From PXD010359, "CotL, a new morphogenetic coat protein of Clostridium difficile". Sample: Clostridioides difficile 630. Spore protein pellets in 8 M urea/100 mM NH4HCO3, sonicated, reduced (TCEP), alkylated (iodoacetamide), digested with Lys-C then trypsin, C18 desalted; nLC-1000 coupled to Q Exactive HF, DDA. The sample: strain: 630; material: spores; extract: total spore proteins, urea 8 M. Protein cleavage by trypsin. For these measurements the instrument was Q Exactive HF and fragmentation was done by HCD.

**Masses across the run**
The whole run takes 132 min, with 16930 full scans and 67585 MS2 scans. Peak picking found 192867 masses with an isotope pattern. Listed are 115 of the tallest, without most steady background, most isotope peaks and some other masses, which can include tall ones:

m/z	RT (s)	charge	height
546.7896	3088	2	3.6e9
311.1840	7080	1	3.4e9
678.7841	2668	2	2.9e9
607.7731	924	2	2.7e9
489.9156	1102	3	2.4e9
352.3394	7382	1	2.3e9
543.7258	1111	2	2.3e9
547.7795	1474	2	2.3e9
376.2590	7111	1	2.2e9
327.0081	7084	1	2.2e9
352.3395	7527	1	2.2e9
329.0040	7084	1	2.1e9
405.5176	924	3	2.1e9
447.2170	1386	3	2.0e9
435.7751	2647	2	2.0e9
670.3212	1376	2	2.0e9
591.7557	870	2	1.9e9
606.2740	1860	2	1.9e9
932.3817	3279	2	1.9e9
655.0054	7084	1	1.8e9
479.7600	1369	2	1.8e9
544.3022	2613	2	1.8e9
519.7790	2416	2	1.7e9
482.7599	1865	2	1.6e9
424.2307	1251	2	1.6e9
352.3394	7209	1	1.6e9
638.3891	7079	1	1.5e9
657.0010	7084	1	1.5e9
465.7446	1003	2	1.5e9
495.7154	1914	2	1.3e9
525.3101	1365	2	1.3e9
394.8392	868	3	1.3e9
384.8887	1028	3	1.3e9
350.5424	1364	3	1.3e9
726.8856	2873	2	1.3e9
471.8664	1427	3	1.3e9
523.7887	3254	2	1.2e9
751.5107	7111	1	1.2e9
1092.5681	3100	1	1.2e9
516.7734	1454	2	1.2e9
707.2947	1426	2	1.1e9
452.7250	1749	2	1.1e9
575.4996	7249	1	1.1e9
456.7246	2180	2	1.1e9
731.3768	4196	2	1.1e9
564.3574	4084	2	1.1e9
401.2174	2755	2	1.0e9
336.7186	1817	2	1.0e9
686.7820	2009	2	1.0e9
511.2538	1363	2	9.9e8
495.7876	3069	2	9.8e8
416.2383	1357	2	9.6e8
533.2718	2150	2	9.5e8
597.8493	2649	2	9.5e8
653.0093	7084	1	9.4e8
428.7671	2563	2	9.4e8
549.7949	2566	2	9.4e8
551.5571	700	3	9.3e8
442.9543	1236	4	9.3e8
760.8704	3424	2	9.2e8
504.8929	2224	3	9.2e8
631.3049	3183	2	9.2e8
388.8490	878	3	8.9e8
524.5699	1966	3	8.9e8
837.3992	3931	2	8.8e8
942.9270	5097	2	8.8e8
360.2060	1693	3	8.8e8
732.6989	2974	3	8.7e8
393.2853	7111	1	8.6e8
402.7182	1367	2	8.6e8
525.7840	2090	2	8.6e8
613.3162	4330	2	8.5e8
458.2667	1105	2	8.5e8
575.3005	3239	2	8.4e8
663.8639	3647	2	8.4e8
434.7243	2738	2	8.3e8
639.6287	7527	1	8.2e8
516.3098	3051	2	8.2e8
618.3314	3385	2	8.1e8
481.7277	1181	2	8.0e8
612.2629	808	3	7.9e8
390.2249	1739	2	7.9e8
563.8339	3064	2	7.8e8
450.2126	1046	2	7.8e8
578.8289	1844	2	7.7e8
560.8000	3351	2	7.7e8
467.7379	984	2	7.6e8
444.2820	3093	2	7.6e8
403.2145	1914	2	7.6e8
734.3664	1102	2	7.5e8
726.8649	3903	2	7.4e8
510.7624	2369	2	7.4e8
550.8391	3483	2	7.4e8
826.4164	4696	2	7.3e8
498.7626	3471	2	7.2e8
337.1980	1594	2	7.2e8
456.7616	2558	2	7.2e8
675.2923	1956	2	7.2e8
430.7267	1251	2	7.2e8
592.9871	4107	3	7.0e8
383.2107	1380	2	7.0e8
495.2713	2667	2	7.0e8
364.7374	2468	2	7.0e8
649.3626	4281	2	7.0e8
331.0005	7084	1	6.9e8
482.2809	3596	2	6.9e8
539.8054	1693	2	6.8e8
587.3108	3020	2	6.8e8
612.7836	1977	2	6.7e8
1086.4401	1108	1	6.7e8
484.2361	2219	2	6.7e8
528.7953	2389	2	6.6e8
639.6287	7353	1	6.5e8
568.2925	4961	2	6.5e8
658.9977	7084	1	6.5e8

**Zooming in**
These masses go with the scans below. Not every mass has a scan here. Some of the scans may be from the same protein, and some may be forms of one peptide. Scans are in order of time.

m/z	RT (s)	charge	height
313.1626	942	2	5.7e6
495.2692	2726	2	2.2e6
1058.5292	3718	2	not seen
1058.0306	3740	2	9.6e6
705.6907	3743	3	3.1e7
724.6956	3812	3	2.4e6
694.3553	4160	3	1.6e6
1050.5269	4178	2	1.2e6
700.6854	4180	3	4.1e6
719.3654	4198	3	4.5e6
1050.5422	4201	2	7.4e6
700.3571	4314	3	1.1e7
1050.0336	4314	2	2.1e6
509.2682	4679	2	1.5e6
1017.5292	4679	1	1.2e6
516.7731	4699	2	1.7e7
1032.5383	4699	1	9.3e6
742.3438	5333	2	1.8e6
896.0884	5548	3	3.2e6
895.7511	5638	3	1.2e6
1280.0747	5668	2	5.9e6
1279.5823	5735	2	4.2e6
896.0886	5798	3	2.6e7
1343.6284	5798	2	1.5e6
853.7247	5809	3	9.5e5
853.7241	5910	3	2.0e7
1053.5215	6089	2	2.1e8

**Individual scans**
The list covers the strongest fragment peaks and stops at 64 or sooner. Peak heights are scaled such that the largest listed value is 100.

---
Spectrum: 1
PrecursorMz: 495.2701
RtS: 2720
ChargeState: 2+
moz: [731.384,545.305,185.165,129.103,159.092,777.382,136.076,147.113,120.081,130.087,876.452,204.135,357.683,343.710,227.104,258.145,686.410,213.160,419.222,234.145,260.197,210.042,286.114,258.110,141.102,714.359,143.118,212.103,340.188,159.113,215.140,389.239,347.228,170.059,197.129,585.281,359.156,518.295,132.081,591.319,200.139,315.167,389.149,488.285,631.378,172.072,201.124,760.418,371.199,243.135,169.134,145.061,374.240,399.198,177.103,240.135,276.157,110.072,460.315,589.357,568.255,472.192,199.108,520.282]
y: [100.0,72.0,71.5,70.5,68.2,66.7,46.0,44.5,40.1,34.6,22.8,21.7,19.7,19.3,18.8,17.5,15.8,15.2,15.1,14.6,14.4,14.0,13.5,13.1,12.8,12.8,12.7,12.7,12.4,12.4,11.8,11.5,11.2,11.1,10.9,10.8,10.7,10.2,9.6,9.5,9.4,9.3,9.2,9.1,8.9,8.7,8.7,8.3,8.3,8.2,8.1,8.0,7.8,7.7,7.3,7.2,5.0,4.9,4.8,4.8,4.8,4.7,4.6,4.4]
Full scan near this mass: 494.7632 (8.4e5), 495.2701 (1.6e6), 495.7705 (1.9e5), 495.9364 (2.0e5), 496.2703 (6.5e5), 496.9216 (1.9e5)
Fragment annotation: 147.113 -> y1 | 276.157 -> y2 | 389.239 -> y3 | 520.282 -> y4 | 591.319 -> y5 | 777.382 -> y7 | 876.452 -> y8 | 213.160 -> b2 | 129.103 -> y1-H2O | 130.087 -> y1-NH3 | 258.145 -> y2-H2O | 185.165 -> a2 | 258.110 -> GEA internal | 389.149 -> GEAM internal
Hits: {"IVGEAMLEK": "high, 99%"}
From: (R)-2-hydroxy-4-methylpentanoate CoA-transferase (hadA, Q5U921)

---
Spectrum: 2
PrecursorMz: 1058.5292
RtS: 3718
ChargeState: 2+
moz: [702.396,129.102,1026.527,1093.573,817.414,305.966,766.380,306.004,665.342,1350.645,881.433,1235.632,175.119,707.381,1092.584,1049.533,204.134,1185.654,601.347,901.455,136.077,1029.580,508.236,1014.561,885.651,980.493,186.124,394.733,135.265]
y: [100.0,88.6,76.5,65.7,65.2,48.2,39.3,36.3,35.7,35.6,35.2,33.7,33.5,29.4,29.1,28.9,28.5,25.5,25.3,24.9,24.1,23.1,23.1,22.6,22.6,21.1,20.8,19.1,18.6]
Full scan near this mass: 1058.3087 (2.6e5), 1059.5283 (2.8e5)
Fragment annotation: 175.119 -> y1 | 665.342 -> y5 | 766.380 -> y6 | 881.433 -> y7 | 980.493 -> y8 | 1093.573 -> y9 | 508.236 -> b4 | 1235.632 -> b12 | 1350.645 -> b13 | 601.347 -> y5-CH4SO | 702.396 -> y6-CH4SO | 1029.580 -> y9-CH4SO | 1026.527 -> prec-CH4SO^2+ | 1049.533 -> prec-H2O^2+ | 136.077 -> imm. Y
Hits: {"KTYDSGNTGVLVN[Deamidated]TPVM[Oxidation]FR": "medium, 80%", "KTYDSGNTGVLVNTPVM[Oxidation]FR picked at isotope +1": "very low, 5%"}
A deamidated peptide is hard to tell from a heavier isotope of the unmodified one.
From: (R)-2-hydroxy-4-methylpentanoate CoA-transferase (hadA, Q5U921)

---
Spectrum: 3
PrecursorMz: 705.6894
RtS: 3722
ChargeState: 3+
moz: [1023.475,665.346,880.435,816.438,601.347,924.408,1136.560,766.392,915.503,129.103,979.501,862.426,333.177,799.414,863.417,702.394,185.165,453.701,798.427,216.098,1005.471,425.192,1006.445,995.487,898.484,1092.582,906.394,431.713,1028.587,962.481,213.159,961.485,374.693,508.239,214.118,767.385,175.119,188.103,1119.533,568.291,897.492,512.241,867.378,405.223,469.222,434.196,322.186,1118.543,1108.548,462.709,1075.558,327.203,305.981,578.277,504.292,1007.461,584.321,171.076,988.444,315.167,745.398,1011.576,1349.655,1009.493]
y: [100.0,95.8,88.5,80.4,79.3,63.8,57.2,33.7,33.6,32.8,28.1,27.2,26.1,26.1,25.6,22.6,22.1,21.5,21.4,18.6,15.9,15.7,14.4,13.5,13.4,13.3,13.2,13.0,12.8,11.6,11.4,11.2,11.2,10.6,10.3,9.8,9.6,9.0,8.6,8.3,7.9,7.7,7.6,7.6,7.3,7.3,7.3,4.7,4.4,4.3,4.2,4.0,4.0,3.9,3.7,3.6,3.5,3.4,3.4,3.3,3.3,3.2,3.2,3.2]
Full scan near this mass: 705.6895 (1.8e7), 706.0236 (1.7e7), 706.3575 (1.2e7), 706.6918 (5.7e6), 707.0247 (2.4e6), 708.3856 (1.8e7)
Fragment annotation: 175.119 -> y1 | 322.186 -> y2 | 469.222 -> y3 | 568.291 -> y4 | 665.346 -> y5 | 333.177 -> y5^2+ | 766.392 -> y6 | 880.435 -> y7 | 979.501 -> y8 | 1092.582 -> y9 | 508.239 -> b4 | 867.378 -> b8 | 434.196 -> b8^2+ | 924.408 -> b9 | 462.709 -> b9^2+ | 1023.475 -> b10 | 512.241 -> b10^2+ | 1136.560 -> b11 | 1349.655 -> b13 | 405.223 -> y3-CH4SO | 504.292 -> y4-CH4SO | 601.347 -> y5-CH4SO | 702.394 -> y6-CH4SO | 374.693 -> y6-H2O^2+ | 816.438 -> y7-CH4SO | 862.426 -> y7-H2O | 863.417 -> y7-NH3 | 431.713 -> y7-H2O^2+ | 915.503 -> y8-CH4SO | 961.485 -> y8-H2O | 962.481 -> y8-NH3 | 1028.587 -> y9-CH4SO | 1075.558 -> y9-NH3 | 188.103 -> b3-H2O^2+ | 425.192 -> b8-H2O^2+ | 906.394 -> b9-H2O | 453.701 -> b9-H2O^2+ | 1005.471 -> b10-H2O | 1006.445 -> b10-NH3 | 1118.543 -> b11-H2O | 1119.533 -> b11-NH3 | 185.165 -> VL-CO internal | 213.159 -> VL internal | 214.118 -> VN internal | 216.098 -> NT internal | 315.167 -> VNT internal | 327.203 -> LVN internal
Hits: {"KTYDSGNTGVLVNTPVM[Oxidation]FR": "high, 99%"}
From: (R)-2-hydroxy-4-methylpentanoate CoA-transferase (hadA, Q5U921)

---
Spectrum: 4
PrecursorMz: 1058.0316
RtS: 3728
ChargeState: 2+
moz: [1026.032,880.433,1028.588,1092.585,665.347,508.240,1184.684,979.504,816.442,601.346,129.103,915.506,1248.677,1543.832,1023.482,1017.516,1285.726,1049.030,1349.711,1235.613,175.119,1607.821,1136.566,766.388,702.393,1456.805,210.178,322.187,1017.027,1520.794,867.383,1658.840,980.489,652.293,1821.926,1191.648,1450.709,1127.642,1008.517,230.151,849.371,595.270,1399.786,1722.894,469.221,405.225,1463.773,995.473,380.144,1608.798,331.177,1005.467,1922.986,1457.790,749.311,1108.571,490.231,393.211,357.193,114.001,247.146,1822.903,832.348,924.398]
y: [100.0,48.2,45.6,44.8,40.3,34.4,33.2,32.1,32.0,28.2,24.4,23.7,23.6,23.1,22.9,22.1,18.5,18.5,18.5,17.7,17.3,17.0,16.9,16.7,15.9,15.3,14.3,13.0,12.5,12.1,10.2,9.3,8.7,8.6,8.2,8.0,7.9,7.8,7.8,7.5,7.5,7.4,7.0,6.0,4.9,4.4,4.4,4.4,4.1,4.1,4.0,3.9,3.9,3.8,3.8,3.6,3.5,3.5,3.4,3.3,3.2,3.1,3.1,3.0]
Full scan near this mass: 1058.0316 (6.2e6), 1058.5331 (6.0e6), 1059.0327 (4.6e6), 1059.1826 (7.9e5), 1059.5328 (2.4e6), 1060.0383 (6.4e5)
The same neutral mass as scan 3, at another charge and at about the same time. Shared peaks include that scan's y1, y2, y3, y5, y6, y7, y8 and y9.
Fragment annotation: 175.119 -> y1 | 322.187 -> y2 | 469.221 -> y3 | 665.347 -> y5 | 766.388 -> y6 | 880.433 -> y7 | 979.504 -> y8 | 1092.585 -> y9 | 1191.648 -> y10 | 1248.677 -> y11 | 1349.711 -> y12 | 1463.773 -> y13 | 1520.794 -> y14 | 1607.821 -> y15 | 230.151 -> b2 | 393.211 -> b3 | 508.240 -> b4 | 595.270 -> b5 | 652.293 -> b6 | 867.383 -> b8 | 924.398 -> b9 | 1023.482 -> b10 | 1136.566 -> b11 | 1235.613 -> b12 | 1450.709 -> b14 | 405.225 -> y3-CH4SO | 601.346 -> y5-CH4SO | 702.393 -> y6-CH4SO | 915.506 -> y8-CH4SO | 1028.588 -> y9-CH4SO | 1184.684 -> y11-CH4SO | 1285.726 -> y12-CH4SO | 1543.832 -> y15-CH4SO | 1658.840 -> y16-CH4SO | 490.231 -> b4-H2O | 749.311 -> b7-NH3 | 849.371 -> b8-H2O | 1005.467 -> b10-H2O | 995.473 -> a10 | 1026.032 -> prec-CH4SO^2+ | 1049.030 -> prec-H2O^2+ | 380.144 -> TYD internal
Hits: {"KTYDSGNTGVLVNTPVM[Oxidation]FR": "high, 99%"}
From: (R)-2-hydroxy-4-methylpentanoate CoA-transferase (hadA, Q5U921)

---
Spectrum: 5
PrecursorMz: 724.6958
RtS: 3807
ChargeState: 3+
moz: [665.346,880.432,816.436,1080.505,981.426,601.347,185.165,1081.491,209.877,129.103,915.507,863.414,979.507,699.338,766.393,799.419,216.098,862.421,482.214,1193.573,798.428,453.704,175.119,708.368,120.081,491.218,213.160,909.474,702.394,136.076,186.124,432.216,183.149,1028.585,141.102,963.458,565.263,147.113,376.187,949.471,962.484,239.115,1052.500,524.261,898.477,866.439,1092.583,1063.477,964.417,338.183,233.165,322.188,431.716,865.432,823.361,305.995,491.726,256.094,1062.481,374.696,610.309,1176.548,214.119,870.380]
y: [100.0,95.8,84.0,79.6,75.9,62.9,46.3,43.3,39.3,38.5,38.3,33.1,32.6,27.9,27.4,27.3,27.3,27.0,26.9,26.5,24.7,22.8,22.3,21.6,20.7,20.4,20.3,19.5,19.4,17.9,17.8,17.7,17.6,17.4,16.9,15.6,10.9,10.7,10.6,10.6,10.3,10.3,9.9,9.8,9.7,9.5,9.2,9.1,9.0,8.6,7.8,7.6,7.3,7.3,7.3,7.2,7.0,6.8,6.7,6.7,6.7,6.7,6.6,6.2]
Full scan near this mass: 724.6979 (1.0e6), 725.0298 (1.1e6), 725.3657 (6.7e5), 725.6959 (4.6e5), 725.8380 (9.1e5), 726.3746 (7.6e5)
Fragment annotation: 175.119 -> y1 | 322.188 -> y2 | 665.346 -> y5 | 766.393 -> y6 | 880.432 -> y7 | 979.507 -> y8 | 1092.583 -> y9 | 565.263 -> b4 | 823.361 -> b7 | 981.426 -> b9 | 491.218 -> b9^2+ | 1080.505 -> b10 | 1193.573 -> b11 | 601.347 -> y5-CH4SO | 702.394 -> y6-CH4SO | 374.696 -> y6-H2O^2+ | 816.436 -> y7-CH4SO | 862.421 -> y7-H2O | 863.414 -> y7-NH3 | 431.716 -> y7-H2O^2+ | 915.507 -> y8-CH4SO | 962.484 -> y8-NH3 | 1028.585 -> y9-CH4SO | 453.704 -> b8-H2O^2+ | 482.214 -> b9-H2O^2+ | 1062.481 -> b10-H2O | 1063.477 -> b10-NH3 | 1176.548 -> b11-NH3 | 1052.500 -> a10 | 185.165 -> VL-CO internal | 186.124 -> VN-CO internal | 213.160 -> VL internal | 214.119 -> VN internal | 216.098 -> NT internal | 120.081 -> imm. F | 136.076 -> imm. Y
Hits: {"K[Carbamidomethyl]TYDSGNTGVLVNTPVM[Oxidation]FR": "very low, 35%", "[Carbamidomethyl]-KTYDSGNTGVLVNTPVM[Oxidation]FR": "very low, 35%", "KTYD[Carbamidomethyl]SGNTGVLVNTPVM[Oxidation]FR": "very low, 10%"}
Localization is not certain.
From: (R)-2-hydroxy-4-methylpentanoate CoA-transferase (hadA, Q5U921), if the peptide is right

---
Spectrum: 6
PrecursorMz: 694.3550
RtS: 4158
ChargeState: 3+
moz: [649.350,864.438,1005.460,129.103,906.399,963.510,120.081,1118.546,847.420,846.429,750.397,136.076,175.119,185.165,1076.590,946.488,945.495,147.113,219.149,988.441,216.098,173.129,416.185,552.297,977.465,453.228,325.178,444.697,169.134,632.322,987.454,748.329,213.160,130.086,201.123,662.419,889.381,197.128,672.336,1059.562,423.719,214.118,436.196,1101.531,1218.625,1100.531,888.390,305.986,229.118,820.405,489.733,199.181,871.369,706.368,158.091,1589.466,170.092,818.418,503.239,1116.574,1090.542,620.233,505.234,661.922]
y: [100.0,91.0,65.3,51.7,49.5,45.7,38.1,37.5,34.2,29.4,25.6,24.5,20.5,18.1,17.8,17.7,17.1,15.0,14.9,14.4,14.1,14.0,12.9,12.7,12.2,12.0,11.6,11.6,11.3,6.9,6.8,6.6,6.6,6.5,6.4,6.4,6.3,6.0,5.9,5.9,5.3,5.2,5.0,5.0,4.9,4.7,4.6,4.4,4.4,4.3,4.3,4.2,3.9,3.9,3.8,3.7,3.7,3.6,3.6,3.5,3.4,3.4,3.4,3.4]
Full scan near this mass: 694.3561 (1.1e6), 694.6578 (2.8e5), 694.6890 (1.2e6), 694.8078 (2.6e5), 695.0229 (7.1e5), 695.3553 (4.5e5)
Fragment annotation: 175.119 -> y1 | 453.228 -> y3 | 552.297 -> y4 | 649.350 -> y5 | 325.178 -> y5^2+ | 750.397 -> y6 | 864.438 -> y7 | 963.510 -> y8 | 1076.590 -> y9 | 748.329 -> b7 | 906.399 -> b9 | 1005.460 -> b10 | 503.239 -> b10^2+ | 1118.546 -> b11 | 158.091 -> y1-NH3 | 436.196 -> y3-NH3 | 632.322 -> y5-NH3 | 846.429 -> y7-H2O | 847.420 -> y7-NH3 | 423.719 -> y7-H2O^2+ | 945.495 -> y8-H2O | 946.488 -> y8-NH3 | 1059.562 -> y9-NH3 | 416.185 -> b8-H2O^2+ | 888.390 -> b9-H2O | 889.381 -> b9-NH3 | 444.697 -> b9-H2O^2+ | 987.454 -> b10-H2O | 988.441 -> b10-NH3 | 1100.531 -> b11-H2O | 1101.531 -> b11-NH3 | 977.465 -> a10 | 169.134 -> PV-CO internal | 185.165 -> VL-CO internal | 197.128 -> PV internal | 213.160 -> VL internal | 214.118 -> VN internal | 216.098 -> NT internal | 120.081 -> imm. F | 136.076 -> imm. Y
Hits: {"KTYD[Dehydrated]SGNTGVLVNTPVMFR": "medium, 65%", "KTYDS[Dehydrated]GNTGVLVNTPVMFR": "very low, 15%", "KT[Dehydrated]YDSGNTGVLVNTPVMFR": "very low, 10%"}
Localization is not certain.
From: (R)-2-hydroxy-4-methylpentanoate CoA-transferase (hadA, Q5U921)

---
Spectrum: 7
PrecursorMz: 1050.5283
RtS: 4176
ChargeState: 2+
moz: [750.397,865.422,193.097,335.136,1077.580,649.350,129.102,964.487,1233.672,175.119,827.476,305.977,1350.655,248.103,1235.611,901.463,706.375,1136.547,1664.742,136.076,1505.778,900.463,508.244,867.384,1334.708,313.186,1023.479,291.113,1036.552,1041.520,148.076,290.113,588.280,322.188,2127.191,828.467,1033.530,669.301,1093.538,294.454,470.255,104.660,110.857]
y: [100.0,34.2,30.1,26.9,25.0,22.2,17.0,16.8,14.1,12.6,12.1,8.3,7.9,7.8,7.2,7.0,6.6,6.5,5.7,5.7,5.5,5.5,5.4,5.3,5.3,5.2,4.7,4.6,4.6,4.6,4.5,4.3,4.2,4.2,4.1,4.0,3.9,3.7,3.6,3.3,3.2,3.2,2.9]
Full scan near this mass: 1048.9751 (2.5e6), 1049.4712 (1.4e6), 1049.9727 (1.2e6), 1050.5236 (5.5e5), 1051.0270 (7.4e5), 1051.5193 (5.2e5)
Compared with scan 3, this peptide measures about 15.00 Da lighter. Shared peaks include scan 3's b4, b8, b10, b11, y1 and y2. Shifted by that mass: that scan's y7 to 865.422, y8 to 964.487, y9 to 1077.580.
Fragment annotation: 175.119 -> y1 | 322.188 -> y2 | 649.350 -> y5 | 750.397 -> y6 | 865.422 -> y7 | 964.487 -> y8 | 1077.580 -> y9 | 1233.672 -> y11 | 1334.708 -> y12 | 1505.778 -> y14 | 508.244 -> b4 | 867.384 -> b8 | 1023.479 -> b10 | 1136.547 -> b11 | 1235.611 -> b12 | 1350.655 -> b13 | 1041.520 -> prec-H2O^2+ | 136.076 -> imm. Y
Hits: {"KTYDSGNTGVLVN[Deamidated]TPVMFR": "high, 99%"}
From: (R)-2-hydroxy-4-methylpentanoate CoA-transferase (hadA, Q5U921)

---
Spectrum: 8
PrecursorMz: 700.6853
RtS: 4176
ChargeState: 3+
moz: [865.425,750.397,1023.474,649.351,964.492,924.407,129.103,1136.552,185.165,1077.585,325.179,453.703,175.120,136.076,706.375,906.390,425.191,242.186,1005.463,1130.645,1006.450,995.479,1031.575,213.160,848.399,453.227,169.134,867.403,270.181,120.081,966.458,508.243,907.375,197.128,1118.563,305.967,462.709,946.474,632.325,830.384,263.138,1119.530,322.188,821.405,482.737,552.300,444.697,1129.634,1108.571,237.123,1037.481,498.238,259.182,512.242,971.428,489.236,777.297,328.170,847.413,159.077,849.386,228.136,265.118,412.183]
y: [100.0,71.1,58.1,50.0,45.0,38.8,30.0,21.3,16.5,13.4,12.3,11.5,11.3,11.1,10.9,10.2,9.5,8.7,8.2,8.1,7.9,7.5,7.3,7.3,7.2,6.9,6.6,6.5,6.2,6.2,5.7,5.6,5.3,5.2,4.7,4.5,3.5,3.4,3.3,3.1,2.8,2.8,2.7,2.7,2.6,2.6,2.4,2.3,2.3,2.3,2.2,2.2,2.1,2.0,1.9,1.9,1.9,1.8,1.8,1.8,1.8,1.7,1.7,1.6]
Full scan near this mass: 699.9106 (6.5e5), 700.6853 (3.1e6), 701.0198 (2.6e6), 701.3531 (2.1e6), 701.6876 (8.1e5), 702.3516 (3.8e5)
Same neutral mass as scan 7, at another charge and at about the same time. The peaks in common include that scan's b11, y1, y2, y5, y6, y7, y8 and y9.
Fragment annotation: 175.120 -> y1 | 322.188 -> y2 | 453.227 -> y3 | 552.300 -> y4 | 649.351 -> y5 | 325.179 -> y5^2+ | 750.397 -> y6 | 865.425 -> y7 | 964.492 -> y8 | 1077.585 -> y9 | 508.243 -> b4 | 924.407 -> b9 | 462.709 -> b9^2+ | 1023.474 -> b10 | 512.242 -> b10^2+ | 1136.552 -> b11 | 632.325 -> y5-NH3 | 847.413 -> y7-H2O | 848.399 -> y7-NH3 | 946.474 -> y8-H2O | 425.191 -> b8-H2O^2+ | 906.390 -> b9-H2O | 907.375 -> b9-NH3 | 453.703 -> b9-H2O^2+ | 1005.463 -> b10-H2O | 1006.450 -> b10-NH3 | 1119.530 -> b11-NH3 | 995.479 -> a10 | 1108.571 -> a11 | 159.077 -> TG internal | 169.134 -> PV-CO internal | 185.165 -> VL-CO internal | 197.128 -> PV internal | 213.160 -> VL internal | 237.123 -> TY-CO internal | 265.118 -> TY internal | 270.181 -> GVL internal | 328.170 -> PVM internal | 120.081 -> imm. F | 136.076 -> imm. Y
Hits: {"KTYDSGNTGVLVN[Deamidated]TPVMFR": "high, 99%"}
From: (R)-2-hydroxy-4-methylpentanoate CoA-transferase (hadA, Q5U921)

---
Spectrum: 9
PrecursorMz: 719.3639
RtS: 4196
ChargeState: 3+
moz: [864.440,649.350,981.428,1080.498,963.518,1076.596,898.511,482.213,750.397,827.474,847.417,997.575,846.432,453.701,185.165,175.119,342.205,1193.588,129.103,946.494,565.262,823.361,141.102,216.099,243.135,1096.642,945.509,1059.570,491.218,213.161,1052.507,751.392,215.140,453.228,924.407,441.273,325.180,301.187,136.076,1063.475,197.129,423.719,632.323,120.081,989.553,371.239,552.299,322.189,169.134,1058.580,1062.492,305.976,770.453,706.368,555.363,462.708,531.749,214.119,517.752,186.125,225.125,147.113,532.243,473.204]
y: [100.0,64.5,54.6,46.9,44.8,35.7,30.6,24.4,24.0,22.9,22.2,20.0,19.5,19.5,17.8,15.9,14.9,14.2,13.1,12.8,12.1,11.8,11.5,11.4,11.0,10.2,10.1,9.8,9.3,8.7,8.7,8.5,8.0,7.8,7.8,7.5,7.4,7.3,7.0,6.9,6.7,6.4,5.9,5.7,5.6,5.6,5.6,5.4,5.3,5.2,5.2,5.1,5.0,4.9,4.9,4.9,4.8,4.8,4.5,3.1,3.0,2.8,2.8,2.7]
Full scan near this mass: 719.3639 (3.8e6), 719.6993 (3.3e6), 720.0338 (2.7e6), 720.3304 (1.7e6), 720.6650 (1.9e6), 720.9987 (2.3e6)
Fragment annotation: 175.119 -> y1 | 322.189 -> y2 | 453.228 -> y3 | 552.299 -> y4 | 649.350 -> y5 | 325.180 -> y5^2+ | 750.397 -> y6 | 864.440 -> y7 | 963.518 -> y8 | 1076.596 -> y9 | 186.125 -> b1 | 565.262 -> b4 | 823.361 -> b7 | 924.407 -> b8 | 462.708 -> b8^2+ | 981.428 -> b9 | 491.218 -> b9^2+ | 1080.498 -> b10 | 1193.588 -> b11 | 632.323 -> y5-NH3 | 846.432 -> y7-H2O | 847.417 -> y7-NH3 | 423.719 -> y7-H2O^2+ | 945.509 -> y8-H2O | 946.494 -> y8-NH3 | 1058.580 -> y9-H2O | 1059.570 -> y9-NH3 | 453.701 -> b8-H2O^2+ | 482.213 -> b9-H2O^2+ | 1062.492 -> b10-H2O | 1063.475 -> b10-NH3 | 531.749 -> b10-H2O^2+ | 532.243 -> b10-NH3^2+ | 1052.507 -> a10 | 169.134 -> PV-CO internal | 185.165 -> VL-CO internal | 197.129 -> PV internal | 213.161 -> VL internal | 214.119 -> VN internal | 216.099 -> NT internal | 120.081 -> imm. F | 136.076 -> imm. Y
Hits: {"[Carbamidomethyl]-KTYDSGNTGVLVNTPVMFR": "low, 45%", "K[Carbamidomethyl]TYDSGNTGVLVNTPVMFR": "very low, 25%", "KTYD[Carbamidomethyl]SGNTGVLVNTPVMFR": "very low, 10%"}
Localization is not certain.
From: (R)-2-hydroxy-4-methylpentanoate CoA-transferase (hadA, Q5U921), if the peptide is right

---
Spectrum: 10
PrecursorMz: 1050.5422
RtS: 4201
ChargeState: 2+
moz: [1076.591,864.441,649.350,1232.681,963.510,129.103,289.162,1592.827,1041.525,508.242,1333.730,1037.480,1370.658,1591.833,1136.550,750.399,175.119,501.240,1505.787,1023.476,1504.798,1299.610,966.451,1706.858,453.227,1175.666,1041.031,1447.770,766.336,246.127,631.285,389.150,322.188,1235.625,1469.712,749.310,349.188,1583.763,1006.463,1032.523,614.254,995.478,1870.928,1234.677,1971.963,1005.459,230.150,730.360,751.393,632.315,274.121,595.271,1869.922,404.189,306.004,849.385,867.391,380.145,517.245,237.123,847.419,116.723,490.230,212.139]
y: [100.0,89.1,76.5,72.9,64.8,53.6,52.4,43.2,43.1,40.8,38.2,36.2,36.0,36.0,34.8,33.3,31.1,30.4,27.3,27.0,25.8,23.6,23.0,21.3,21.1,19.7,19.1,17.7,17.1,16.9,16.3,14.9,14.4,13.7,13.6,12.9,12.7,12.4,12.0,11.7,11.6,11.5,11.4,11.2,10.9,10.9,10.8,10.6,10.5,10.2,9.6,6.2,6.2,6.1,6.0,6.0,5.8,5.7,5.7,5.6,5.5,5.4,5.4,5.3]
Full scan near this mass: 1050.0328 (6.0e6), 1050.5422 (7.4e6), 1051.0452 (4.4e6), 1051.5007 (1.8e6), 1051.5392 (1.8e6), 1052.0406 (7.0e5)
Fragment annotation: 175.119 -> y1 | 322.188 -> y2 | 453.227 -> y3 | 649.350 -> y5 | 750.399 -> y6 | 864.441 -> y7 | 963.510 -> y8 | 1076.591 -> y9 | 1175.666 -> y10 | 1232.681 -> y11 | 1333.730 -> y12 | 1447.770 -> y13 | 1504.798 -> y14 | 1591.833 -> y15 | 1706.858 -> y16 | 1869.922 -> y17 | 230.150 -> b2 | 508.242 -> b4 | 595.271 -> b5 | 766.336 -> b7 | 867.391 -> b8 | 1023.476 -> b10 | 1136.550 -> b11 | 1235.625 -> b12 | 632.315 -> y5-NH3 | 847.419 -> y7-NH3 | 212.139 -> b2-H2O | 490.230 -> b4-H2O | 749.310 -> b7-NH3 | 849.385 -> b8-H2O | 1005.459 -> b10-H2O | 995.478 -> a10 | 1041.031 -> prec-H2O^2+ | 1041.525 -> prec-NH3^2+ | 380.145 -> TYD internal | 1006.463 -> b10-H2O isotope | 1592.827 -> y15 isotope | 1870.928 -> y17 isotope
Hits: {"KTYDSGNTGVLVNTPVMFR picked at isotope +1": "fairly high, 90%"}
From: (R)-2-hydroxy-4-methylpentanoate CoA-transferase (hadA, Q5U921)

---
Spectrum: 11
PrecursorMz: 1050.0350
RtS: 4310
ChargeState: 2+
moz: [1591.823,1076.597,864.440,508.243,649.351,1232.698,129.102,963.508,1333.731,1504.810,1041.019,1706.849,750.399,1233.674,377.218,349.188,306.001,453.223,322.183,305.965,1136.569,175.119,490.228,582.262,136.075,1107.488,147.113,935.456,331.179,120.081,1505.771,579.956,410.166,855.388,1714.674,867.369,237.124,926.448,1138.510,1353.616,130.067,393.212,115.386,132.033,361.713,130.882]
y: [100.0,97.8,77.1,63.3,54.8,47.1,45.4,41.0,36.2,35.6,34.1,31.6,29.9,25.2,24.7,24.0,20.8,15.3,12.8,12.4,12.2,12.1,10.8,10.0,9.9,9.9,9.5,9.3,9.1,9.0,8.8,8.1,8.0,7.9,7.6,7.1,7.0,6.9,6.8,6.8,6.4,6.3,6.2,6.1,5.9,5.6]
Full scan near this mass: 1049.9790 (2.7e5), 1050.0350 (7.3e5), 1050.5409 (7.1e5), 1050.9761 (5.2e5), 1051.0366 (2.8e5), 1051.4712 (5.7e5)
Compared with scan 8, this peptide measures about 0.98 Da lighter. The peaks in common include that scan's b4, b11, y1, y2, y3, y5 and y6. Shifted by that mass: scan 8's y7 to 864.440, y8 to 963.508, y9 to 1076.597.
Fragment annotation: 175.119 -> y1 | 322.183 -> y2 | 453.223 -> y3 | 649.351 -> y5 | 750.399 -> y6 | 864.440 -> y7 | 963.508 -> y8 | 1076.597 -> y9 | 1232.698 -> y11 | 1333.731 -> y12 | 1504.810 -> y14 | 1591.823 -> y15 | 1706.849 -> y16 | 935.456 -> y17^2+ | 393.212 -> b3 | 508.243 -> b4 | 867.369 -> b8 | 1136.569 -> b11 | 926.448 -> y17-H2O^2+ | 490.228 -> b4-H2O | 1041.019 -> prec-H2O^2+ | 120.081 -> imm. F | 136.075 -> imm. Y
Hits: {"KTYDSGNTGVLVNTPVMFR": "high, 99%"}
From: (R)-2-hydroxy-4-methylpentanoate CoA-transferase (hadA, Q5U921)

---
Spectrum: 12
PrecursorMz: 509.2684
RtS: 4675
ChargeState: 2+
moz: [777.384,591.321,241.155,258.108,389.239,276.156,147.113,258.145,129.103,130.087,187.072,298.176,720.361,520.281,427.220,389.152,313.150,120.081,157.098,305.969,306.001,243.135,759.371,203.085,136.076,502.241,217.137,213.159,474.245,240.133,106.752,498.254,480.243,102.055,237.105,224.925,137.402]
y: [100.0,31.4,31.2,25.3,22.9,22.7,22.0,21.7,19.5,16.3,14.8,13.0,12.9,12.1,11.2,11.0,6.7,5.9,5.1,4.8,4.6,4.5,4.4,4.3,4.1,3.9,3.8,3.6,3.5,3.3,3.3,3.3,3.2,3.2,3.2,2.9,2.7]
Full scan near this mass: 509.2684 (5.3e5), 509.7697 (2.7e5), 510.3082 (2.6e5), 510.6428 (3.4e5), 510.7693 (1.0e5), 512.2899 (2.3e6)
Compared with scan 1, the neutral mass is about 28.00 Da heavier. Recurring here: scan 1's y1, y2, y3, y4, y5 and y7. Shifted by that mass: scan 1's b2 to 241.155.
Fragment annotation: 147.113 -> y1 | 276.156 -> y2 | 389.239 -> y3 | 520.281 -> y4 | 591.321 -> y5 | 720.361 -> y6 | 777.384 -> y7 | 241.155 -> b2 | 298.176 -> b3 | 427.220 -> b4 | 498.254 -> b5 | 129.103 -> y1-H2O | 130.087 -> y1-NH3 | 258.145 -> y2-H2O | 759.371 -> y7-H2O | 480.243 -> b5-H2O | 213.159 -> a2 | 157.098 -> VG internal | 187.072 -> GE internal | 203.085 -> AM internal | 243.135 -> LE internal | 258.108 -> GEA internal | 389.152 -> GEAM internal | 102.055 -> imm. E
Hits: {"[Formyl]-IVGEAMLEK": "fairly high, 85%"}
From: (R)-2-hydroxy-4-methylpentanoate CoA-transferase (hadA, Q5U921)

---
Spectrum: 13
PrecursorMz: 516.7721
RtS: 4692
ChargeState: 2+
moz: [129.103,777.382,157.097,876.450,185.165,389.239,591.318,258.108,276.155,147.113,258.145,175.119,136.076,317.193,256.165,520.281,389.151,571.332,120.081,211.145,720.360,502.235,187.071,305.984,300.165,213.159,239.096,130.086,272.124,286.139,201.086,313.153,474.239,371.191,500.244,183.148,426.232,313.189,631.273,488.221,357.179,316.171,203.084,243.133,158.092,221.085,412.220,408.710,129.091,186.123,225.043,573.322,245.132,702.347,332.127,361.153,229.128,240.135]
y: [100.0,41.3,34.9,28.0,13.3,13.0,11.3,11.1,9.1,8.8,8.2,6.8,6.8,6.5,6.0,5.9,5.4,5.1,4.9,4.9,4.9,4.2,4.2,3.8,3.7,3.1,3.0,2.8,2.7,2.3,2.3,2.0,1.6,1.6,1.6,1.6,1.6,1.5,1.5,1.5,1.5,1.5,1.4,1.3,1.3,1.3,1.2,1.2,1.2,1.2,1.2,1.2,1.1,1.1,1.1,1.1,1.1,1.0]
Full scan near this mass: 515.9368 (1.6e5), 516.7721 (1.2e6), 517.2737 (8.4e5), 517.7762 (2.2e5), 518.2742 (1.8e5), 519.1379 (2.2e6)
Compared with scan 1, the neutral mass is about 43.00 Da heavier. Recurring here: scan 1's y1, y2, y3, y4, y5, y7 and y8. Shifted by that mass: that scan's b2 to 256.165.
Fragment annotation: 147.113 -> y1 | 276.155 -> y2 | 389.239 -> y3 | 520.281 -> y4 | 591.318 -> y5 | 720.360 -> y6 | 777.382 -> y7 | 876.450 -> y8 | 157.097 -> b1 | 256.165 -> b2 | 313.189 -> b3 | 130.086 -> y1-NH3 | 258.145 -> y2-H2O | 702.347 -> y6-H2O | 129.103 -> a1 | 187.071 -> GE internal | 201.086 -> EA internal | 203.084 -> AM internal | 243.133 -> LE internal | 245.132 -> ML internal | 258.108 -> GEA internal | 286.139 -> VGE internal | 316.171 -> AML internal | 332.127 -> EAM internal | 357.179 -> VGEA internal | 389.151 -> GEAM internal
Hits: {"[Carbamyl]-IVGEAMLEK": "fairly high, 90%"}
From: (R)-2-hydroxy-4-methylpentanoate CoA-transferase (hadA, Q5U921)

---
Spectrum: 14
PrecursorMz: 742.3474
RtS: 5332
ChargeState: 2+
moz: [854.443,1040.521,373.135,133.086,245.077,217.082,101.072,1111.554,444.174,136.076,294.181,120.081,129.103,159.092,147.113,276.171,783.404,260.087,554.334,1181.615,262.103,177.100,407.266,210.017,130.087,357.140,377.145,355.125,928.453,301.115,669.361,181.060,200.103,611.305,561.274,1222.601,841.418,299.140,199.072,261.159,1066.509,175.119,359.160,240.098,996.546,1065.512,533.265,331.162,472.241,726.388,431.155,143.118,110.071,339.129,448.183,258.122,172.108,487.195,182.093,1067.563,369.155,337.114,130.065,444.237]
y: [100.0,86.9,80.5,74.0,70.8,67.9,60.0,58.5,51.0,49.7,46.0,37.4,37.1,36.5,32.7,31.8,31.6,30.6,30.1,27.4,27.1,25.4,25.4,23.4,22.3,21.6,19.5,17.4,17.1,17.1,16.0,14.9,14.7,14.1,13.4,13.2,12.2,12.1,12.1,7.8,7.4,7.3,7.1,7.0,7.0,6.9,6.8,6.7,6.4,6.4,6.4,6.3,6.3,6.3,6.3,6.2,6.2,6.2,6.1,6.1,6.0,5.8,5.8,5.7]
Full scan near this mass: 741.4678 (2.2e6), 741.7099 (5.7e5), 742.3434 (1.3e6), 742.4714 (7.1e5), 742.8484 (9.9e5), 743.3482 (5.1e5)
Fragment annotation: 147.113 -> y1 | 294.181 -> y2 | 407.266 -> y3 | 554.334 -> y4 | 669.361 -> y5 | 783.404 -> y6 | 854.443 -> y7 | 1040.521 -> y8 | 1111.554 -> y9 | 245.077 -> b2 | 373.135 -> b3 | 444.174 -> b4 | 129.103 -> y1-H2O | 130.087 -> y1-NH3 | 276.171 -> y2-H2O | 611.305 -> y10-H2O^2+ | 355.125 -> b3-H2O | 217.082 -> a2 | 172.108 -> QA-CO internal | 200.103 -> QA internal | 258.122 -> AW internal | 261.159 -> FL internal | 301.115 -> AND internal | 377.145 -> NDF internal | 448.183 -> ANDF internal | 487.195 -> WAND internal | 101.072 -> imm. Q | 120.081 -> imm. F | 159.092 -> imm. W
Hits: {"DEQAWANDFLFK": "high, 99%"}
From: (R)-2-hydroxy-4-methylpentanoate CoA-transferase (hadA, Q5U921)

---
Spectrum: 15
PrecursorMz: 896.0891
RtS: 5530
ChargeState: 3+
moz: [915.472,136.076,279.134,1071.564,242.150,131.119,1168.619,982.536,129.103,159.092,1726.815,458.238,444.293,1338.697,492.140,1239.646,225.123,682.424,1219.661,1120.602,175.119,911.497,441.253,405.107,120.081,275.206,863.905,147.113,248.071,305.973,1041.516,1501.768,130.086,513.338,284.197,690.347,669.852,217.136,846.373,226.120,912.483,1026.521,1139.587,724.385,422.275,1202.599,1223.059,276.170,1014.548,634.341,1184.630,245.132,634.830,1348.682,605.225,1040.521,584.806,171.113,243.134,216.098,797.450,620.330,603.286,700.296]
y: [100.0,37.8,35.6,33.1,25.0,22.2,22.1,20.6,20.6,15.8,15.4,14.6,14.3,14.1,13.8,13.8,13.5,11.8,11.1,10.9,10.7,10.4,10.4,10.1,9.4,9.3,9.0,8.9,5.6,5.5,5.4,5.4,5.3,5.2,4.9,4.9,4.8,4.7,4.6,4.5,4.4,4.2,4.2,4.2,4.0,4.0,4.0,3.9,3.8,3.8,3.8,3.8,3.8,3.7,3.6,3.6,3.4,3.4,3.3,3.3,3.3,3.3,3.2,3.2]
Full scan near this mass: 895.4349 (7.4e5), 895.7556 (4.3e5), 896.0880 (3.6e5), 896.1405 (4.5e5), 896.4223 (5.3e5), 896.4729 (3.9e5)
Fragment annotation: 147.113 -> y1 | 275.206 -> y2 | 422.275 -> y3 | 682.424 -> y5 | 797.450 -> y6 | 911.497 -> y7 | 982.536 -> y8 | 1168.619 -> y9 | 584.806 -> y9^2+ | 1239.646 -> y10 | 620.330 -> y10^2+ | 1726.815 -> y14 | 863.905 -> y14^2+ | 242.150 -> b2 | 846.373 -> b7 | 129.103 -> y1-H2O | 130.086 -> y1-NH3 | 225.123 -> b2-NH3 | 405.107 -> C[Carbamidomethyl]ED internal | 492.140 -> SC[Carbamidomethyl]ED internal | 120.081 -> imm. F | 159.092 -> imm. W
Hits: {"IQSC[Carbamidomethyl]EDLLDDEQAWANDFLFKK picked at isotope +1": "high, 99%"}
From: (R)-2-hydroxy-4-methylpentanoate CoA-transferase (hadA, Q5U921)

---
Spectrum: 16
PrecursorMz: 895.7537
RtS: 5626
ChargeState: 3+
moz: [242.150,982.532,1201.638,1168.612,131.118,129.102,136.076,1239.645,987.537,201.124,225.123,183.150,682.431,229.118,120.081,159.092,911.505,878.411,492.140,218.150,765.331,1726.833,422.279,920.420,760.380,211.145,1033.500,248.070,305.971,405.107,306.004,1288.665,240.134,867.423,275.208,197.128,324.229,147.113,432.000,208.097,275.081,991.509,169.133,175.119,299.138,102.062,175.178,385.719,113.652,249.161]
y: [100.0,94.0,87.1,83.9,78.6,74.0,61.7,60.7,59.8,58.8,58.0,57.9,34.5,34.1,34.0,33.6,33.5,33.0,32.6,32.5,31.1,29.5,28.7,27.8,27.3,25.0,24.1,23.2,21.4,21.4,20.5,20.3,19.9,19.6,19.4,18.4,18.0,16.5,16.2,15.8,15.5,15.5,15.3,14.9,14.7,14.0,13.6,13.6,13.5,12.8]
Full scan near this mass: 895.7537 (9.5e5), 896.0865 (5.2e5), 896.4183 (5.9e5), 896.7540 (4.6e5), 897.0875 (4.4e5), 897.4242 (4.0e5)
Fragment annotation: 147.113 -> y1 | 275.208 -> y2 | 422.279 -> y3 | 682.431 -> y5 | 911.505 -> y7 | 982.532 -> y8 | 1168.612 -> y9 | 1239.645 -> y10 | 1726.833 -> y14 | 242.150 -> b2 | 129.102 -> y1-H2O | 225.123 -> b2-NH3 | 405.107 -> C[Carbamidomethyl]ED internal | 492.140 -> SC[Carbamidomethyl]ED internal | 120.081 -> imm. F | 159.092 -> imm. W
Hits: {"IQSC[Carbamidomethyl]EDLLDDEQAWANDFLFKK": "fairly high, 90%"}
From: (R)-2-hydroxy-4-methylpentanoate CoA-transferase (hadA, Q5U921)

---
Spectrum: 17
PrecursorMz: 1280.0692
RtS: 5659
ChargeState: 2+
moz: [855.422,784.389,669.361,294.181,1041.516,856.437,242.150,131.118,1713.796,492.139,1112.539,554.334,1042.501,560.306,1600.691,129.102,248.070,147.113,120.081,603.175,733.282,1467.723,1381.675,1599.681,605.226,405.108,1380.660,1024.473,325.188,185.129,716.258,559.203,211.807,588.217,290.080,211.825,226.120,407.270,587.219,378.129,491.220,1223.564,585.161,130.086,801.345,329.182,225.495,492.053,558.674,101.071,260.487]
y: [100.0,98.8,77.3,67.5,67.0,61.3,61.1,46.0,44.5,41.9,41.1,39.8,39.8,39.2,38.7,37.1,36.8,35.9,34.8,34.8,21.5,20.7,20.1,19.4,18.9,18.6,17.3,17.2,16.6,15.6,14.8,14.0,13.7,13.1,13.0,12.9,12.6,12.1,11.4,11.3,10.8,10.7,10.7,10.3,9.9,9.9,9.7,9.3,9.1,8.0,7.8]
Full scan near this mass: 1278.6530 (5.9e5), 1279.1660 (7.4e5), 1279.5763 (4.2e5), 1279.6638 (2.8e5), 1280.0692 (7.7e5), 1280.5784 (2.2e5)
Fragment annotation: 147.113 -> y1 | 294.181 -> y2 | 407.270 -> y3 | 554.334 -> y4 | 669.361 -> y5 | 784.389 -> y6 | 855.422 -> y7 | 1112.539 -> y9 | 242.150 -> b2 | 329.182 -> b3 | 733.282 -> b6 | 129.102 -> y1-H2O | 130.086 -> y1-NH3 | 1024.473 -> y8-NH3 | 1223.564 -> y10-NH3 | 716.258 -> b6-NH3 | 248.070 -> SC[Carbamidomethyl] internal | 290.080 -> C[Carbamidomethyl]E internal | 378.129 -> N[Deamidated]DF internal | 405.108 -> C[Carbamidomethyl]ED internal | 492.139 -> SC[Carbamidomethyl]ED internal | 101.071 -> imm. Q | 120.081 -> imm. F
Hits: {"IQSC[Carbamidomethyl]EDLLDDEQAWAN[Deamidated]DFLFK picked at isotope +1": "fairly high, 90%"}
From: (R)-2-hydroxy-4-methylpentanoate CoA-transferase (hadA, Q5U921)

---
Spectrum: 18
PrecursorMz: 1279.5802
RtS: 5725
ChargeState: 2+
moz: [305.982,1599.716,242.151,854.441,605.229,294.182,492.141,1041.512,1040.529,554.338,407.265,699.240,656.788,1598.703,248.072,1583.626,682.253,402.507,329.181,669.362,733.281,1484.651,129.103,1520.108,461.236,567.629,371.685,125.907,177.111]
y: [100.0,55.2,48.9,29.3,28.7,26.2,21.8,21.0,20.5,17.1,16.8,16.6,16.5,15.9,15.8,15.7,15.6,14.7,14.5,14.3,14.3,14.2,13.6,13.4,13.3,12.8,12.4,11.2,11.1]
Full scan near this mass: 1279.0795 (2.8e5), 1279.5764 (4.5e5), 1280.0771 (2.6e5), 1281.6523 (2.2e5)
Fragment annotation: 294.182 -> y2 | 407.265 -> y3 | 554.338 -> y4 | 669.362 -> y5 | 854.441 -> y7 | 1040.529 -> y8 | 1598.703 -> y13 | 242.151 -> b2 | 329.181 -> b3 | 733.281 -> b6 | 129.103 -> y1-H2O | 492.141 -> SC[Carbamidomethyl]ED internal | 1599.716 -> y13 isotope
Hits: {"IQSC[Carbamidomethyl]EDLLDDEQAWANDFLFK picked at isotope +1": "fairly high, 95%"}
From: (R)-2-hydroxy-4-methylpentanoate CoA-transferase (hadA, Q5U921)

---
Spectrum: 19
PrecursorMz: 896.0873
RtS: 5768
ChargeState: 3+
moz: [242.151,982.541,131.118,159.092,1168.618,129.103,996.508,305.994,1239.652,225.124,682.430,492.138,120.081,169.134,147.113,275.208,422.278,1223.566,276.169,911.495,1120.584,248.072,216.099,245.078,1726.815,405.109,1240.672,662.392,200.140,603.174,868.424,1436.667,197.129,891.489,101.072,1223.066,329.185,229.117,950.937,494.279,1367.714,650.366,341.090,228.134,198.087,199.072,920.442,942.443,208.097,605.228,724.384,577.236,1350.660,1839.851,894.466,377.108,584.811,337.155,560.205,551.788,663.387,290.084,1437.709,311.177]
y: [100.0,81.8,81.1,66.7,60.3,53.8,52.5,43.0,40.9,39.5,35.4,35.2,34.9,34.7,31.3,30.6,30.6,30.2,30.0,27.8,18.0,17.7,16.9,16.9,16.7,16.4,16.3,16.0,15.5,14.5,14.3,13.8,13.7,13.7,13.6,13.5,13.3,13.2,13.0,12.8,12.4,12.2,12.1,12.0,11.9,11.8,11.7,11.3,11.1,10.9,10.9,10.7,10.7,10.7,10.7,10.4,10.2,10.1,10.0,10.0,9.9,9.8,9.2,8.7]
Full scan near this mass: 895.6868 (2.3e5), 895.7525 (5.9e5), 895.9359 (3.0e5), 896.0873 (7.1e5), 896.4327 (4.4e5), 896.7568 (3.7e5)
Fragment annotation: 147.113 -> y1 | 275.208 -> y2 | 422.278 -> y3 | 682.430 -> y5 | 911.495 -> y7 | 982.541 -> y8 | 1168.618 -> y9 | 584.811 -> y9^2+ | 1239.652 -> y10 | 1367.714 -> y11 | 1726.815 -> y14 | 920.442 -> y15^2+ | 242.151 -> b2 | 329.185 -> b3 | 129.103 -> y1-H2O | 894.466 -> y7-NH3 | 225.124 -> b2-NH3 | 198.087 -> QS-H2O internal | 216.099 -> QS internal | 229.117 -> DL internal | 245.078 -> ED internal | 248.072 -> SC[Carbamidomethyl] internal | 276.169 -> FK internal | 290.084 -> C[Carbamidomethyl]E internal | 405.109 -> C[Carbamidomethyl]ED internal | 492.138 -> SC[Carbamidomethyl]ED internal | 101.072 -> imm. Q | 120.081 -> imm. F | 159.092 -> imm. W
Hits: {"IQSC[Carbamidomethyl]EDLLDDEQAWANDFLFKK picked at isotope +1": "high, 99%"}
From: (R)-2-hydroxy-4-methylpentanoate CoA-transferase (hadA, Q5U921)

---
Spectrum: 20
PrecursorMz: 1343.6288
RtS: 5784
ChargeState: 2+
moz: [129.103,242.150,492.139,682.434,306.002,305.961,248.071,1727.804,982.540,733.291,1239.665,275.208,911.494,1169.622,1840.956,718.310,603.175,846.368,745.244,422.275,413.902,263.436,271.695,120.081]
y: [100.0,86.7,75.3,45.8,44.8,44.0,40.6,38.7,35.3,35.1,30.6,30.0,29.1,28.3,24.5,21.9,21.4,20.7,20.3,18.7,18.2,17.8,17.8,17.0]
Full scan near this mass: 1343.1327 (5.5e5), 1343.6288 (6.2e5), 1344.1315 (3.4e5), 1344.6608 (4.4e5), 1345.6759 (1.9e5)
Fragment annotation: 275.208 -> y2 | 422.275 -> y3 | 682.434 -> y5 | 911.494 -> y7 | 982.540 -> y8 | 1239.665 -> y10 | 242.150 -> b2 | 733.291 -> b6 | 846.368 -> b7 | 129.103 -> y1-H2O | 248.071 -> SC[Carbamidomethyl] internal | 492.139 -> SC[Carbamidomethyl]ED internal | 120.081 -> imm. F
Hits: {"IQSC[Carbamidomethyl]EDLLDDEQAWANDFLFKK picked at isotope +1": "medium, 80%", "IQSC[Carbamidomethyl]EDLLDDEQ[Deamidated]AWANDFLFKK": "very low, 10%"}
A deamidated peptide is hard to tell from a heavier isotope of the unmodified one.
From: (R)-2-hydroxy-4-methylpentanoate CoA-transferase (hadA, Q5U921)

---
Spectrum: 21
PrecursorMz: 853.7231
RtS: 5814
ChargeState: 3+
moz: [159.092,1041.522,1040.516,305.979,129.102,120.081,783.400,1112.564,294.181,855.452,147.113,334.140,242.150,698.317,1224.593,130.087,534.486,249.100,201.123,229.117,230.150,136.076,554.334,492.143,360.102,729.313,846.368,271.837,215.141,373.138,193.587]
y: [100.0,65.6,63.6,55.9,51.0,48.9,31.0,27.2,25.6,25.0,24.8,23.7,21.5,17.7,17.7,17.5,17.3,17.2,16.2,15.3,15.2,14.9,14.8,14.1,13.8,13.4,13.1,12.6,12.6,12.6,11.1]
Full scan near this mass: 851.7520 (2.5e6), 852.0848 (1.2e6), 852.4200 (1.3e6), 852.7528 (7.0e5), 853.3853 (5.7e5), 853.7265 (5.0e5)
Fragment annotation: 147.113 -> y1 | 294.181 -> y2 | 554.334 -> y4 | 783.400 -> y6 | 1040.516 -> y8 | 242.150 -> b2 | 846.368 -> b7 | 129.102 -> y1-H2O | 130.087 -> y1-NH3 | 201.123 -> DL-CO internal | 229.117 -> DL internal | 360.102 -> DDE internal | 373.138 -> DEQ internal | 120.081 -> imm. F | 159.092 -> imm. W | 1041.522 -> y8 isotope
Hits: {"IQSC[Carbamidomethyl]EDLLDDEQAWANDFLFK picked at isotope +2": "fairly high, 85%"}
From: (R)-2-hydroxy-4-methylpentanoate CoA-transferase (hadA, Q5U921)

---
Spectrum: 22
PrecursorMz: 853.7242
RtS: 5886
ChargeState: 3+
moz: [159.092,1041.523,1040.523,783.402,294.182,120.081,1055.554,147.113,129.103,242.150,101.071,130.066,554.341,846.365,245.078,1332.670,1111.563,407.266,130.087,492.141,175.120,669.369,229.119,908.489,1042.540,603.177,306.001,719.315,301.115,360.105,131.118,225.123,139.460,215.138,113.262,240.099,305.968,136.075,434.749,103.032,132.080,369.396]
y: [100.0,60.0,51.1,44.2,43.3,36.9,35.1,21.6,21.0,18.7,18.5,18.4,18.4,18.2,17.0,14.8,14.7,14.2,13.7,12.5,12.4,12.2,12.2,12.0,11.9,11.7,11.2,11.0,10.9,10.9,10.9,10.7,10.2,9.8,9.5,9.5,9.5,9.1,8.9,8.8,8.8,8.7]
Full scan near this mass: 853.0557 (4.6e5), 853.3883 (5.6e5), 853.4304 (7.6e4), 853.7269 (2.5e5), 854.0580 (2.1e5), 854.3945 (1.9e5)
Fragment annotation: 147.113 -> y1 | 294.182 -> y2 | 407.266 -> y3 | 554.341 -> y4 | 669.369 -> y5 | 783.402 -> y6 | 1040.523 -> y8 | 1111.563 -> y9 | 242.150 -> b2 | 846.365 -> b7 | 129.103 -> y1-H2O | 130.087 -> y1-NH3 | 225.123 -> b2-NH3 | 229.119 -> DL internal | 245.078 -> ED internal | 301.115 -> AND internal | 360.105 -> DDE internal | 492.141 -> SC[Carbamidomethyl]ED internal | 101.071 -> imm. Q | 120.081 -> imm. F | 159.092 -> imm. W | 1041.523 -> y8 isotope
Hits: {"IQSC[Carbamidomethyl]EDLLDDEQAWANDFLFK picked at isotope +2": "high, 98%"}
From: (R)-2-hydroxy-4-methylpentanoate CoA-transferase (hadA, Q5U921)

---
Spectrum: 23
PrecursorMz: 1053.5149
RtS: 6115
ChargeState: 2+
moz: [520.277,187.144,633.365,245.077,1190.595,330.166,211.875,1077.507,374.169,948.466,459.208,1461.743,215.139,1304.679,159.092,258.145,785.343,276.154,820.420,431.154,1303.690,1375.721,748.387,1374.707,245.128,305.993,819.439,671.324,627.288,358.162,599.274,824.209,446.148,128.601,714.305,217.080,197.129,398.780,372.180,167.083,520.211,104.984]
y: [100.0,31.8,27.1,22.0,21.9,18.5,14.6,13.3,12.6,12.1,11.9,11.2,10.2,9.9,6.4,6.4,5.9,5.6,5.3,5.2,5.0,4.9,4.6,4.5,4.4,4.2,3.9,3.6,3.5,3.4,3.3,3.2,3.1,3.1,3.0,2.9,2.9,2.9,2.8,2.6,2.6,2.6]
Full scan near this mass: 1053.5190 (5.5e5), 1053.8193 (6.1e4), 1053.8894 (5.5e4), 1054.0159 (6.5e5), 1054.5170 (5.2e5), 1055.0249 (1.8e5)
Fragment annotation: 276.154 -> y2 | 520.277 -> y4 | 633.365 -> y5 | 748.387 -> y6 | 948.466 -> y8 | 1077.507 -> y9 | 1190.595 -> y10 | 1303.690 -> y11 | 1374.707 -> y12 | 1461.743 -> y13 | 215.139 -> b2 | 330.166 -> b3 | 459.208 -> b4 | 258.145 -> y2-H2O | 197.129 -> b2-H2O | 714.305 -> b6-H2O | 785.343 -> b7-H2O | 187.144 -> a2 | 217.080 -> DE-CO internal | 245.077 -> DE internal | 245.128 -> PF internal | 358.162 -> LDE internal | 374.169 -> PFE internal | 431.154 -> DEW internal | 159.092 -> imm. W | 1375.721 -> y12 isotope
Hits: {"TLDEWSALLEEADLPFEK": "high, 99%"}
From: (R)-2-hydroxy-4-methylpentanoate CoA-transferase (hadA, Q5U921)

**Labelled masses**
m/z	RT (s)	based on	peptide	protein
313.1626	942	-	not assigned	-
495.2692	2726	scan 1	IVGEAMLEK	hadA
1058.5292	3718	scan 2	KTYDSGNTGVLVN[Deamidated]TPVM[Oxidation]FR (uncertain)	hadA
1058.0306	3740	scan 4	KTYDSGNTGVLVNTPVM[Oxidation]FR	hadA
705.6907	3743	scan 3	KTYDSGNTGVLVNTPVM[Oxidation]FR	hadA
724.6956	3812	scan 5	K[Carbamidomethyl]TYDSGNTGVLVNTPVM[Oxidation]FR (only a guess)	hadA, if the peptide is right
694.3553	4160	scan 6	KTYD[Dehydrated]SGNTGVLVNTPVMFR (site uncertain)	hadA
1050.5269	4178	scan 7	KTYDSGNTGVLVN[Deamidated]TPVMFR	hadA
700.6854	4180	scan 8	KTYDSGNTGVLVN[Deamidated]TPVMFR	hadA
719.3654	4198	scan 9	[Carbamidomethyl]-KTYDSGNTGVLVNTPVMFR (only a guess)	hadA, if the peptide is right
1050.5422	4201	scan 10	KTYDSGNTGVLVNTPVMFR picked at isotope +1	hadA
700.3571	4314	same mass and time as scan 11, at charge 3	KTYDSGNTGVLVNTPVMFR	hadA
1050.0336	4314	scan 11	KTYDSGNTGVLVNTPVMFR	hadA
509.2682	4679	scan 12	[Formyl]-IVGEAMLEK	hadA
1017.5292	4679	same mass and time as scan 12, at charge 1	[Formyl]-IVGEAMLEK	hadA
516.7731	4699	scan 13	[Carbamyl]-IVGEAMLEK	hadA
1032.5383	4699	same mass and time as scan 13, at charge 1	[Carbamyl]-IVGEAMLEK	hadA
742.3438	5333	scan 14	DEQAWANDFLFK	hadA
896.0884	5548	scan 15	IQSC[Carbamidomethyl]EDLLDDEQAWANDFLFKK picked at isotope +1	hadA
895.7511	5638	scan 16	IQSC[Carbamidomethyl]EDLLDDEQAWANDFLFKK	hadA
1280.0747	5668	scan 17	IQSC[Carbamidomethyl]EDLLDDEQAWAN[Deamidated]DFLFK picked at isotope +1	hadA
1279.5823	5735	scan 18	IQSC[Carbamidomethyl]EDLLDDEQAWANDFLFK picked at isotope +1	hadA
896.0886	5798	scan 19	IQSC[Carbamidomethyl]EDLLDDEQAWANDFLFKK picked at isotope +1	hadA
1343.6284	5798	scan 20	IQSC[Carbamidomethyl]EDLLDDEQAWANDFLFKK picked at isotope +1 (uncertain)	hadA
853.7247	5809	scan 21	IQSC[Carbamidomethyl]EDLLDDEQAWANDFLFK picked at isotope +2	hadA
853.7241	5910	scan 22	IQSC[Carbamidomethyl]EDLLDDEQAWANDFLFK picked at isotope +2	hadA
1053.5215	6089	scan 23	TLDEWSALLEEADLPFEK	hadA

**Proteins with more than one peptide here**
- Scans 1, 2, 3, 4, 6, 7, 8, 10, 11, 12, 13, 14, 15, 16, 17, 18, 19, 20, 21, 22 and 23: 6 peptides of (R)-2-hydroxy-4-methylpentanoate CoA-transferase (hadA, Q5U921). These scans cover residues 291-357 of its 399 residues. Scans 5 and 9 may belong here too.